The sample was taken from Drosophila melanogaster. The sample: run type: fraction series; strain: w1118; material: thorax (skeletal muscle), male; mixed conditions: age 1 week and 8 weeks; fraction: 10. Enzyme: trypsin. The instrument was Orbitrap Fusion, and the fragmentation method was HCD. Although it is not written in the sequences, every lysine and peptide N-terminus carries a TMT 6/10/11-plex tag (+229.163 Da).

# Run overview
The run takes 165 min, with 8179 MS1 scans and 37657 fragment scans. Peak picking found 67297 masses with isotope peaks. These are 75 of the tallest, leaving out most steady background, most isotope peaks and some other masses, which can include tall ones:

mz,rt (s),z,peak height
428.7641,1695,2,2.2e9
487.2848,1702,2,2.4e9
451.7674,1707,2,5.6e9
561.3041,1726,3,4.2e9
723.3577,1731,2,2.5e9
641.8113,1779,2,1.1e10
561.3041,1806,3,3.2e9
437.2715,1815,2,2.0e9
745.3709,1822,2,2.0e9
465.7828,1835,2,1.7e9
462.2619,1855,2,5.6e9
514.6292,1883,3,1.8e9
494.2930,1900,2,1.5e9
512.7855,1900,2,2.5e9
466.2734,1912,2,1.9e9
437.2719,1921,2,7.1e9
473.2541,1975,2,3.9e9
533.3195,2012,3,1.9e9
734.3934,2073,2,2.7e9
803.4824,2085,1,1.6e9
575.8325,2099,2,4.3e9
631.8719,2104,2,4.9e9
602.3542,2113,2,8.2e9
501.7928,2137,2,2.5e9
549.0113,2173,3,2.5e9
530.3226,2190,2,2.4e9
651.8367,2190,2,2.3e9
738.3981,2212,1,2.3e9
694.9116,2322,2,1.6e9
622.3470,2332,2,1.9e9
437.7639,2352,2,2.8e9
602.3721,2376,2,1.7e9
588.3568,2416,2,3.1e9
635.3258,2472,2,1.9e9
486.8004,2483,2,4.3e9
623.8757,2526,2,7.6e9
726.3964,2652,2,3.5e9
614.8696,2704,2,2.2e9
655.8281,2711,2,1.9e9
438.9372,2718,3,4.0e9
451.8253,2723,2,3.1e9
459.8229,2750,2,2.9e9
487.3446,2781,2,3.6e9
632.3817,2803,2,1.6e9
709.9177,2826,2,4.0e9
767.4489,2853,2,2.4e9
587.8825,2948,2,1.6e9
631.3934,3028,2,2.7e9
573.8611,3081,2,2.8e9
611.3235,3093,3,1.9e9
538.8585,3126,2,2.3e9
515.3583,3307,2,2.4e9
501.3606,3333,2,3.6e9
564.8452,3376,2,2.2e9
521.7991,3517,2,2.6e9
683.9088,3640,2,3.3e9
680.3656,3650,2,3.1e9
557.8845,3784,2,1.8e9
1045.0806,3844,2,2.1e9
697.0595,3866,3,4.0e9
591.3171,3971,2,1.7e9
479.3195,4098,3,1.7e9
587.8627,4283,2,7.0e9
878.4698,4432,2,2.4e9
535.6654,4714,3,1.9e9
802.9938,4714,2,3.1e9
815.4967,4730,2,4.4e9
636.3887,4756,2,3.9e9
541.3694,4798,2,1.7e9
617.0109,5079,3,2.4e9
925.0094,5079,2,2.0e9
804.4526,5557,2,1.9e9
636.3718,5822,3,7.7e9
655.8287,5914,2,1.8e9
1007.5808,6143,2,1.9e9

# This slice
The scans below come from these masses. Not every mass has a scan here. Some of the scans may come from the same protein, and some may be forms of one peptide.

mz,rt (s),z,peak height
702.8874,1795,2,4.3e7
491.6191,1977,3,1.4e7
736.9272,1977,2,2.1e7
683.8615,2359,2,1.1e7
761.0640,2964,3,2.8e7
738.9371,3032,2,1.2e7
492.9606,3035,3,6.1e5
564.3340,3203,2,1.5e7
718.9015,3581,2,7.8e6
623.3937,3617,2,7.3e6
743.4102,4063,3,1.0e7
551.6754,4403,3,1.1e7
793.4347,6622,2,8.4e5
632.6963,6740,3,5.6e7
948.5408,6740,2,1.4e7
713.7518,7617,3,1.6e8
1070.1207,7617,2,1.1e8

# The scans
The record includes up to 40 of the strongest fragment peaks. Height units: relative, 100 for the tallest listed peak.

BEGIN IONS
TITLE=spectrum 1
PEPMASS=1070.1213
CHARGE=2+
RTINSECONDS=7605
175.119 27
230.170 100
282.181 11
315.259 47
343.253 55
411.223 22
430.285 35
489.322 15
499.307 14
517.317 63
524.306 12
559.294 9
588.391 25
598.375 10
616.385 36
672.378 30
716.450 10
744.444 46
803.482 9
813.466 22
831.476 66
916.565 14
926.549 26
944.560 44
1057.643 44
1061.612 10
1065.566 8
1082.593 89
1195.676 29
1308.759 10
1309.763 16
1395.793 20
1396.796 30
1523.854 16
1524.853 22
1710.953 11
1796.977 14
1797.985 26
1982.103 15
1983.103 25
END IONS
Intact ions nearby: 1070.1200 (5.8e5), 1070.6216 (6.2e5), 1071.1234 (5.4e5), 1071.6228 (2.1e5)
Rank 1: ISSVQSIIPALELANAQR, probability 99%
Marked peaks: y1 = 175.119, y5 = 559.294, y6 = 672.378, y10 = 1082.593, y11 = 1195.676, y12 = 1308.759, y13 = 1395.793, y14 = 1523.854, y17 = 1796.977, b1 = 343.253, b2 = 430.285, b3 = 517.317, b4 = 616.385, b5 = 744.444, b6 = 831.476, b7 = 944.560, b8 = 1057.643, y10-17 = 1065.566, b3-18 = 499.307, b4-18 = 598.375, b6-18 = 813.466, b7-18 = 926.549, a1 = 315.259, a3 = 489.322, a4 = 588.391, a5 = 716.450, a6 = 803.482, a7 = 916.565, p-17^2 = 1061.612, IPA internal = 282.181, PALE internal = 411.223, PALEL internal = 524.306, intact tag = 230.170, y13 M+1 = 1396.796, y14 M+1 = 1524.853, y17 M+1 = 1797.985

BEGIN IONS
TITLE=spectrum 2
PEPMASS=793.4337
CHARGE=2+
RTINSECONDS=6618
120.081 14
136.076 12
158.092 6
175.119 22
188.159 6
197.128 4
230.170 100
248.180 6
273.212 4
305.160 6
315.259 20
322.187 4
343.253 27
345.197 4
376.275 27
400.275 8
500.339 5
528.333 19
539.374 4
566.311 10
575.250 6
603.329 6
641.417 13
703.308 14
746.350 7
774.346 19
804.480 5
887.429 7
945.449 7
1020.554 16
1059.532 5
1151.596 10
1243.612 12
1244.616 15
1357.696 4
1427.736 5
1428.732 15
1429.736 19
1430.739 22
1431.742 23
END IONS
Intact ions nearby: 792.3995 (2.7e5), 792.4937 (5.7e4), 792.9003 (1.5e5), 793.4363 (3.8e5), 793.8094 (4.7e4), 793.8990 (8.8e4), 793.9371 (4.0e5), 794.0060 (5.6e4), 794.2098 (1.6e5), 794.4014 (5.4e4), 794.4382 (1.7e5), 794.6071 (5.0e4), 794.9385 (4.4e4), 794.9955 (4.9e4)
Rank 1: IGQLYSEMIFR, probability 99%
Marked peaks: y1 = 175.119, y2 = 322.187, y4 = 566.311, y7 = 945.449, y10 = 1243.612, b1 = 343.253, b2 = 400.275, b3 = 528.333, b4 = 641.417, b5 = 804.480, b7 = 1020.554, b8 = 1151.596, y1-17 = 158.092, y2-17 = 305.160, a1 = 315.259, a3 = 500.339, imm. F = 120.081, imm. Y = 136.076, intact tag = 230.170, y10 M+1 = 1244.616

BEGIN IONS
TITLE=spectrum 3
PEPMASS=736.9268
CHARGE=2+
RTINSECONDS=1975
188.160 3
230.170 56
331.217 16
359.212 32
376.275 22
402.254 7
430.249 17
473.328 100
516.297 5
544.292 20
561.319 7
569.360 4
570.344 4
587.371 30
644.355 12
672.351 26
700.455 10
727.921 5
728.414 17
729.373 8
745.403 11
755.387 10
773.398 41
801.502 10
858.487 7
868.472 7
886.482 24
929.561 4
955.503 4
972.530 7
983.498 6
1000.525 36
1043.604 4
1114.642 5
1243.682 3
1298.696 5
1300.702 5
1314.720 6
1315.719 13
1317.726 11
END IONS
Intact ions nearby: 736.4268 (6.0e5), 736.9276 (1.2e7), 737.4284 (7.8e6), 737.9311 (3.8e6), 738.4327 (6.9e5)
Rank 1: EANQTINPK, probability 99%
Marked peaks: y1 = 376.275, y2 = 473.328, y3 = 587.371, y4 = 700.455, y5 = 801.502, y6 = 929.561, y7 = 1043.604, y8 = 1114.642, b1 = 359.212, b2 = 430.249, b3 = 544.292, b4 = 672.351, b5 = 773.398, b6 = 886.482, b7 = 1000.525, y3-18 = 569.360, y3-17 = 570.344, b5-18 = 755.387, b6-18 = 868.472, b7-17 = 983.498, a1 = 331.217, a2 = 402.254, a3 = 516.297, a4 = 644.355, a5 = 745.403, a6 = 858.487, a7 = 972.530, p-18^2 = 727.921, p-17^2 = 728.414, intact tag = 230.170

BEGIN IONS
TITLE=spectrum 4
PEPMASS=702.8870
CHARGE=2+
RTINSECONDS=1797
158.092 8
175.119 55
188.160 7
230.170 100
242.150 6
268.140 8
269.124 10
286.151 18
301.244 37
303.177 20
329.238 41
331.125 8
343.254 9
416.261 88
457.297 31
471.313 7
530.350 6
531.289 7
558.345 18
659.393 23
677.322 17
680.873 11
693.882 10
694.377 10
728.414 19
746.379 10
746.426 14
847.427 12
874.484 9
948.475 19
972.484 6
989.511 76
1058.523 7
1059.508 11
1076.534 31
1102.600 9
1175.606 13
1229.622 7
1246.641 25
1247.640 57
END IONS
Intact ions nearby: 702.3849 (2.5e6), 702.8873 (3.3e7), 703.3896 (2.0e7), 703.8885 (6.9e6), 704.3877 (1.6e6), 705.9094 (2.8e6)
Rank 1: VQTTSQDLQR, probability 99%
Marked peaks: y1 = 175.119, y2 = 303.177, y3 = 416.261, y4 = 531.289, y6 = 746.379, y7 = 847.427, y8 = 948.475, y9 = 1076.534, b1 = 329.238, b2 = 457.297, b3 = 558.345, b4 = 659.393, b5 = 746.426, b6 = 874.484, b7 = 989.511, b8 = 1102.600, y1-17 = 158.092, y2-17 = 286.151, y9-18 = 1058.523, y9-17 = 1059.508, b5-18 = 728.414, b7-17 = 972.484, a1 = 301.244, a3 = 530.350, p-18^2 = 693.882, p-17^2 = 694.377, LQ internal = 242.150, SQD internal = 331.125, intact tag = 230.170

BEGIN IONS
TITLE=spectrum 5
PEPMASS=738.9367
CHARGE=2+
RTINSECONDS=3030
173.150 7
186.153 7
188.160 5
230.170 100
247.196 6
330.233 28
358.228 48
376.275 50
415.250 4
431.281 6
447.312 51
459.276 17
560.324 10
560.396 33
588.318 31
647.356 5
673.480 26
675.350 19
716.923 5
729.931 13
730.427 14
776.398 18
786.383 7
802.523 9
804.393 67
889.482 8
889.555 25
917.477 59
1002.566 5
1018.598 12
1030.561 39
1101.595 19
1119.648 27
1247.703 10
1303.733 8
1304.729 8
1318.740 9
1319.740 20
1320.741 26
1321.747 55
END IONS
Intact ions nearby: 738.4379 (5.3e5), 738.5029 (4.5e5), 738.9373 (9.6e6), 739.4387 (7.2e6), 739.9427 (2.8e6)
Rank 1: QTESELLAK, probability 99%
Marked peaks: y1 = 376.275, y2 = 447.312, y3 = 560.396, y4 = 673.480, y5 = 802.523, y6 = 889.555, y7 = 1018.598, y8 = 1119.648, y8^2 = 560.324, b1 = 358.228, b2 = 459.276, b3 = 588.318, b4 = 675.350, b5 = 804.393, b6 = 917.477, b7 = 1030.561, b8 = 1101.595, b5-18 = 786.383, a1 = 330.233, a2 = 431.281, a4 = 647.356, a5 = 776.398, a6 = 889.482, a7 = 1002.566, p-18^2 = 729.931, p-17^2 = 730.427, intact tag = 230.170

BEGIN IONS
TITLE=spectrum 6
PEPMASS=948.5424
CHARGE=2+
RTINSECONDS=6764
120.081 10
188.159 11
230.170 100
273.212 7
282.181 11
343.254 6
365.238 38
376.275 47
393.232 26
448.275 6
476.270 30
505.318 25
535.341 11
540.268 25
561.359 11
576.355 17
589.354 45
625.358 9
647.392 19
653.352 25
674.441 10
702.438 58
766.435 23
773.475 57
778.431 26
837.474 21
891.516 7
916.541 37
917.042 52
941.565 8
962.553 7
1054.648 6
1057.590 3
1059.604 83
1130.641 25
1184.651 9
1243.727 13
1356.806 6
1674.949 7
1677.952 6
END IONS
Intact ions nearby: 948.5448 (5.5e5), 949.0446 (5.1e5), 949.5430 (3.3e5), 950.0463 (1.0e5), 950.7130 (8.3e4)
Rank 1: YM[+15.9949]ILAPAIMAAEK, probability 99%
Marked peaks: y1 = 376.275, y2 = 505.318, y3 = 576.355, y4 = 647.392, y5 = 778.431, y6 = 891.516, y7 = 962.553, y8 = 1059.604, y9 = 1130.641, y10 = 1243.727, y11 = 1356.806, b1 = 393.232, b2 = 540.268, b3 = 653.352, b4 = 766.435, b5 = 837.474, b2-64 = 476.270, b3-64 = 589.354, b4-64 = 702.438, b5-64 = 773.475, b7-64 = 941.565, b8-64 = 1054.648, a1 = 365.238, a3 = 625.358, p-64^2 = 916.541, LAP internal = 282.181, intact tag = 230.170, p-64^2 M+1 = 917.042

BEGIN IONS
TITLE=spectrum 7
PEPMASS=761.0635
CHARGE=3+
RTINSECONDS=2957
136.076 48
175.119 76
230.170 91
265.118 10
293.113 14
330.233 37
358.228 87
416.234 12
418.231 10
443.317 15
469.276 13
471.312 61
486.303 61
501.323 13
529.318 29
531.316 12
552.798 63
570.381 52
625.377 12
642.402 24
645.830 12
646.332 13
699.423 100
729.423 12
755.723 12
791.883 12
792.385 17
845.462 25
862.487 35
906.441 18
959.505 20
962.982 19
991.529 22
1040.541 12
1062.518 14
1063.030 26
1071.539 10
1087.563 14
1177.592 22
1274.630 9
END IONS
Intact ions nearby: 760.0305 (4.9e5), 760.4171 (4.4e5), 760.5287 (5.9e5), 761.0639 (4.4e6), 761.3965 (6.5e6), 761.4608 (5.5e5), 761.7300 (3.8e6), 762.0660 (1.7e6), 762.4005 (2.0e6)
Rank 1: QIVEYEADQNGYRPTIR, probability 99%
Marked peaks: y1 = 175.119, y4 = 486.303, y5 = 642.402, y9^2 = 552.798, y11^2 = 645.830, y13^2 = 791.883, b1 = 358.228, b2 = 471.312, b3 = 570.381, b4 = 699.423, b5 = 862.487, b6 = 991.529, b8 = 1177.592, y4-17 = 469.276, y5-17 = 625.377, y8-17 = 959.505, y9-17 = 1087.563, b5-17 = 845.462, a1 = 330.233, a2 = 443.317, EY-28 internal = 265.118, EY internal = 293.113, imm. Y = 136.076, intact tag = 230.170, y11^2 M+1 = 646.332, y13^2 M+1 = 792.385

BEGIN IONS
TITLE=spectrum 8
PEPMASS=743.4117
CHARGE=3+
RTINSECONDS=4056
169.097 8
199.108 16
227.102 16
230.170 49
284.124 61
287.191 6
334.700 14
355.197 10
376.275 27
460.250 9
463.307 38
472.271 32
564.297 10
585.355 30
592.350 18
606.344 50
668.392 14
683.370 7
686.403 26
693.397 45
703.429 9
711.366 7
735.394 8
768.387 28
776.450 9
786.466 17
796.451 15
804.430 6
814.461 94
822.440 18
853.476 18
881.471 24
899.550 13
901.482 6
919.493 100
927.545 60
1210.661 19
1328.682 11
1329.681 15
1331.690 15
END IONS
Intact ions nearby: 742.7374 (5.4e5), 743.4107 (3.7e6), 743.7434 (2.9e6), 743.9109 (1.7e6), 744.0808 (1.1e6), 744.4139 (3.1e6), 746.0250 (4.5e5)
Rank 1: NQLTQLPADVPETESK, probability 99%
Marked peaks: y1 = 376.275, y2 = 463.307, y3 = 592.350, y4 = 693.397, y5 = 822.440, y6 = 919.493, y6^2 = 460.250, b2 = 472.271, b3 = 585.355, b4 = 686.403, b5 = 814.461, b6 = 927.545, b9 = 1210.661, y5-18 = 804.430, y6-18 = 901.482, b4-18 = 668.392, b5-18 = 796.451, a5 = 786.466, a6 = 899.550, PA internal = 169.097, PE-28 internal = 199.108, PE internal = 227.102, PAD internal = 284.124, intact tag = 230.170

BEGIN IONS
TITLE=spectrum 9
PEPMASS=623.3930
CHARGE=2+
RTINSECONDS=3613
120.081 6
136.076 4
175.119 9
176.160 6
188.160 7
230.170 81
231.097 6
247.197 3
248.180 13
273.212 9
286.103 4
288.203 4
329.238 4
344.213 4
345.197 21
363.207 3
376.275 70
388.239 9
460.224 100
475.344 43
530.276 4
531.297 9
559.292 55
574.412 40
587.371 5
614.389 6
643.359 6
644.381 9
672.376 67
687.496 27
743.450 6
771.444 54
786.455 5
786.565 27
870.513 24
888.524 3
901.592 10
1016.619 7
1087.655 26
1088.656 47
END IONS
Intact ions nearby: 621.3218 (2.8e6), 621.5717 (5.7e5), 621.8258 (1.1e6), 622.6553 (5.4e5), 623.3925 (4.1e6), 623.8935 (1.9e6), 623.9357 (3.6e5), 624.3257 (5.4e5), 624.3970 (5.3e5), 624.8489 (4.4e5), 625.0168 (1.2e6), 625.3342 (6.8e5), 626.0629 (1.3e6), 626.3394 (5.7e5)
Rank 1: DDVIVVK, probability 99%
Marked peaks: y1 = 376.275, y2 = 475.344, y3 = 574.412, y4 = 687.496, y5 = 786.565, y6 = 901.592, b1 = 345.197, b2 = 460.224, b3 = 559.292, b4 = 672.376, b5 = 771.444, b6 = 870.513, a3 = 531.297, a4 = 644.381, a5 = 743.450, p-18^2 = 614.389, intact tag = 230.170

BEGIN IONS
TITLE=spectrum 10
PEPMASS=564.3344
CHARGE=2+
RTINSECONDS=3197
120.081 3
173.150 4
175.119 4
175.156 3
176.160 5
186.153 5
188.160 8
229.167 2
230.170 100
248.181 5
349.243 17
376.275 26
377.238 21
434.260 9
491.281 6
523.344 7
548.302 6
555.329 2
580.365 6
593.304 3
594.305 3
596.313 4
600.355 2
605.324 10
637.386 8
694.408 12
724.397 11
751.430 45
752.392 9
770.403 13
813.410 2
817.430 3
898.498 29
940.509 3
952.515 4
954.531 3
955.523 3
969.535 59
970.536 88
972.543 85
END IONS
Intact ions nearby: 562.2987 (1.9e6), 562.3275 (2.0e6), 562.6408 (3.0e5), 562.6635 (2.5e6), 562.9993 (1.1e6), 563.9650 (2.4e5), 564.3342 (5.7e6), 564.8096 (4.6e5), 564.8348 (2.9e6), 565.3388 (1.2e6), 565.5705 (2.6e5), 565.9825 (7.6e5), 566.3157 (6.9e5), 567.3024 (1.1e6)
Rank 1: FGGGGFK, probability 99%
Marked peaks: y1 = 376.275, y2 = 523.344, y3 = 580.365, y4 = 637.386, y5 = 694.408, y6 = 751.430, b1 = 377.238, b2 = 434.260, b3 = 491.281, b4 = 548.302, b5 = 605.324, b6 = 752.392, a1 = 349.243, a6 = 724.397, p-18^2 = 555.329, imm. F = 120.081, intact tag = 230.170

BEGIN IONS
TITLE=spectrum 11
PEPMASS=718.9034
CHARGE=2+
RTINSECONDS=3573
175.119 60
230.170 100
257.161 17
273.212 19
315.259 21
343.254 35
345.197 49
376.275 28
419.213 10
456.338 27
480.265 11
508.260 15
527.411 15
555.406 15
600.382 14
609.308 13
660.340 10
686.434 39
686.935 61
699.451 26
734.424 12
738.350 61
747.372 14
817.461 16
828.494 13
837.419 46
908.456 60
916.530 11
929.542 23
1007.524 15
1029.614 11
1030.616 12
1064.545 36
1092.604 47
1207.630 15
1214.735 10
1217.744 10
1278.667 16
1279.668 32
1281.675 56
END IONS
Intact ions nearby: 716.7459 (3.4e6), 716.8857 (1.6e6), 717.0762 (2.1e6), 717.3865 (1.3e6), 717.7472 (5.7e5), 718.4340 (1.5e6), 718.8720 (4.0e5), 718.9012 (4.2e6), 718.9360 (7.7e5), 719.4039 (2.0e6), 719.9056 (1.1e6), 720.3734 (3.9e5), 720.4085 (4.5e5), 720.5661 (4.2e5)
Rank 1: DYTEVAVGVVR, probability 99%
Marked peaks: y1 = 175.119, y6 = 600.382, y7 = 699.451, y8 = 828.494, y9 = 929.542, y10 = 1092.604, b1 = 345.197, b2 = 508.260, b3 = 609.308, b4 = 738.350, b5 = 837.419, b6 = 908.456, b7 = 1007.524, b8 = 1064.545, y2-17 = 257.161, a2 = 480.265, intact tag = 230.170

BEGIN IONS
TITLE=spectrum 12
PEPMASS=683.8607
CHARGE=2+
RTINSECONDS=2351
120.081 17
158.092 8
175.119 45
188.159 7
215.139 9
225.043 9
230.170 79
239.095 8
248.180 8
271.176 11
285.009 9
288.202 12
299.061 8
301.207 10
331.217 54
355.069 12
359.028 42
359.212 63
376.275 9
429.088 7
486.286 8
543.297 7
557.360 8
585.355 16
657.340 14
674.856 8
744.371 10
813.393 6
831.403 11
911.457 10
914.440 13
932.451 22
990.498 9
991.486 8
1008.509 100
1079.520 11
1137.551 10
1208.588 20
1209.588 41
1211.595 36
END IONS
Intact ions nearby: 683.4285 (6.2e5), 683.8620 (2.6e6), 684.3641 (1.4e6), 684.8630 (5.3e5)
Rank 1: EPSNSSTFLR, probability 99%
Marked peaks: y1 = 175.119, y2 = 288.202, y8 = 911.457, y9 = 1008.509, b1 = 359.212, b3 = 543.297, b4 = 657.340, b5 = 744.371, b6 = 831.403, b7 = 932.451, b8 = 1079.520, y1-17 = 158.092, y2-17 = 271.176, y9-18 = 990.498, y9-17 = 991.486, b6-18 = 813.393, b7-18 = 914.440, a1 = 331.217, p-18^2 = 674.856, imm. F = 120.081, intact tag = 230.170

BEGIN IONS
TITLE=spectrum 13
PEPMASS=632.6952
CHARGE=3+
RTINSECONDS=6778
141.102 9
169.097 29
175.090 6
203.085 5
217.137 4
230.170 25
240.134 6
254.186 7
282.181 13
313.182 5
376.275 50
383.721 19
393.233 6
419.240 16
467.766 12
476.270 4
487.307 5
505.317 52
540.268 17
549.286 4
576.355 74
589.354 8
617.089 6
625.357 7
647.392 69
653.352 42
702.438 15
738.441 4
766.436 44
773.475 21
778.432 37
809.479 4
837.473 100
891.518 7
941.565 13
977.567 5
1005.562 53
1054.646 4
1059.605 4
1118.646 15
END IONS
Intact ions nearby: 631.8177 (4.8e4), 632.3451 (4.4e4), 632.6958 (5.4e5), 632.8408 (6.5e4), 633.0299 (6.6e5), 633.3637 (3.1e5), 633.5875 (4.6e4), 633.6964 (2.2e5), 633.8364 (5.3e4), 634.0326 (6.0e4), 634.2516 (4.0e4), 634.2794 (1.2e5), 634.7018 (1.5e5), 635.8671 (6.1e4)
Same neutral mass as scan 6, in a different charge state and at about the same time. Recurring here: that scan's b5, y1, y2, y3, y4, y5, y6 and y8.
Rank 1: YM[+15.9949]ILAPAIMAAEK, probability 99%
Marked peaks: y1 = 376.275, y2 = 505.317, y3 = 576.355, y4 = 647.392, y5 = 778.432, y6 = 891.518, y8 = 1059.605, b1 = 393.233, b2 = 540.268, b3 = 653.352, b4 = 766.436, b5 = 837.473, b7 = 1005.562, b8 = 1118.646, y2-18 = 487.307, b2-64 = 476.270, b3-64 = 589.354, b4-64 = 702.438, b5-64 = 773.475, b7-64 = 941.565, b8-64 = 1054.646, a3 = 625.357, a4 = 738.441, a5 = 809.479, a7 = 977.567, AP-28 internal = 141.102, AP internal = 169.097, MA-28 internal = 175.090, MA internal = 203.085, APA internal = 240.134, LAP internal = 282.181, intact tag = 230.170

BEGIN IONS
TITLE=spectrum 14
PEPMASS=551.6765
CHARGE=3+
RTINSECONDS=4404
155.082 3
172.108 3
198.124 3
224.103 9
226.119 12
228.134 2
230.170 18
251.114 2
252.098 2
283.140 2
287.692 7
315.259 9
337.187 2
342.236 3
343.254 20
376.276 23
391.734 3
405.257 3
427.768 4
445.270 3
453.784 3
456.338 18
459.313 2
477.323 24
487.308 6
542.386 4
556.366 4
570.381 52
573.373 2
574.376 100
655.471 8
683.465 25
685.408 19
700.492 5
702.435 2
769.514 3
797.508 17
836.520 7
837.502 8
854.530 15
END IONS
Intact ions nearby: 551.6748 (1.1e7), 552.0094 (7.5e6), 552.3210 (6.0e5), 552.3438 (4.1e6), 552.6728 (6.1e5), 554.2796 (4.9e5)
Rank 1: IINLNGPQPTK, probability 99%
Marked peaks: y1 = 376.276, y2 = 477.323, y3 = 574.376, y3^2 = 287.692, y4 = 702.435, b1 = 343.254, b2 = 456.338, b3 = 570.381, b4 = 683.465, b5 = 797.508, b6 = 854.530, y2-18 = 459.313, y3-18 = 556.366, y4-17 = 685.408, y5-17^2 = 391.734, b6-18 = 836.520, b6-17 = 837.502, a1 = 315.259, a3 = 542.386, a4 = 655.471, a5 = 769.514, GP internal = 155.082, PQ-28 internal = 198.124, PQ internal = 226.119, IN internal = 228.134, GPQ internal = 283.140, intact tag = 230.170

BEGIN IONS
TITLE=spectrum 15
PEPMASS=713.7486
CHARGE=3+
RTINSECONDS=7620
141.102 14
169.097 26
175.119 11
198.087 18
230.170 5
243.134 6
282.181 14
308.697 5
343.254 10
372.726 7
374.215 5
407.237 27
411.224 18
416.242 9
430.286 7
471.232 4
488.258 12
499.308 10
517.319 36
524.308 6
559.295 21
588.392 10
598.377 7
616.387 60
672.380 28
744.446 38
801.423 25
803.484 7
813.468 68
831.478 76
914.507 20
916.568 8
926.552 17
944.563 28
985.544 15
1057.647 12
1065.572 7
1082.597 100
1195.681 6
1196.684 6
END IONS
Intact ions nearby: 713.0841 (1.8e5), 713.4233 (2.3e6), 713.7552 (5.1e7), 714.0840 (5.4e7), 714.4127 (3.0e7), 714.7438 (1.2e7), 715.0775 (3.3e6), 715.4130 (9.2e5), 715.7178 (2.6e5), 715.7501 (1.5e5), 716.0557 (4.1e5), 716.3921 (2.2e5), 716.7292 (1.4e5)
Same neutral mass as scan 1, in a different charge state and at about the same time. Shared peaks include that scan's b6, b7, b8, y1, y5, y6, y10 and y11.
Rank 1: ISSVQSIIPALELANAQR, probability 99%
Marked peaks: y1 = 175.119, y3 = 374.215, y4 = 488.258, y5 = 559.295, y6 = 672.380, y7 = 801.423, y8 = 914.507, y9 = 985.544, y10 = 1082.597, y11 = 1195.681, b1 = 343.254, b2 = 430.286, b3 = 517.319, b4 = 616.387, b5 = 744.446, b6 = 831.478, b7 = 944.563, b8 = 1057.647, y4-17 = 471.232, y10-17 = 1065.572, b3-18 = 499.308, b4-18 = 598.377, b6-18 = 813.468, b7-18 = 926.552, a4 = 588.392, a6 = 803.484, a7 = 916.568, PA-28 internal = 141.102, PA internal = 169.097, LE internal = 243.134, IPA internal = 282.181, PALE internal = 411.224, PALEL internal = 524.308, intact tag = 230.170, y11 M+1 = 1196.684

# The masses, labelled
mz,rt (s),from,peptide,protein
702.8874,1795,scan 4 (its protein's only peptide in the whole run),VQTTSQDLQR,Syx13 (rests on one peptide)
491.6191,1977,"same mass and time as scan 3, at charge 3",EANQTINPK,a variant or close relative of Rm62
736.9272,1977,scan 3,EANQTINPK,a variant or close relative of Rm62
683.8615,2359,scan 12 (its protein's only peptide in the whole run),EPSNSSTFLR,dNAT1 (rests on one peptide)
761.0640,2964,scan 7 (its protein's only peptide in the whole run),QIVEYEADQNGYRPTIR,Cpr56F (rests on one peptide)
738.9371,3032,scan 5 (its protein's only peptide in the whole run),QTESELLAK,mRpS31 (rests on one peptide)
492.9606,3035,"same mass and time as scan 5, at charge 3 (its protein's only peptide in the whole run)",QTESELLAK,mRpS31 (rests on one peptide)
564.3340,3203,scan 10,FGGGGFK,Rm62
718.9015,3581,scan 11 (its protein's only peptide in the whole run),DYTEVAVGVVR,Timm29 (rests on one peptide)
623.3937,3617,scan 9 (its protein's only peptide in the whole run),DDVIVVK,IP08052p (Q4V691) (rests on one peptide)
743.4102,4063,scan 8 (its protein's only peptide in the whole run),NQLTQLPADVPETESK,eIF2Bdelta (rests on one peptide)
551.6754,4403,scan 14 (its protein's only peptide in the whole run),IINLNGPQPTK,ATP8A (rests on one peptide)
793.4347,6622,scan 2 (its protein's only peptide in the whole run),IGQLYSEMIFR,Adck1 (rests on one peptide)
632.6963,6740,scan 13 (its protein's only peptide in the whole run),YM[+15.9949]ILAPAIMAAEK,Mhc (rests on one peptide)
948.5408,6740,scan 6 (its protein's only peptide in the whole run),YM[+15.9949]ILAPAIMAAEK,Mhc (rests on one peptide)
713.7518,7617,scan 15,ISSVQSIIPALELANAQR,Hsp60A
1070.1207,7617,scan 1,ISSVQSIIPALELANAQR,Hsp60A

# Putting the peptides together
- Scans 3 and 10: 2 peptides of ATP-dependent RNA helicase p62 (Rm62, P19109) or of its close relatives.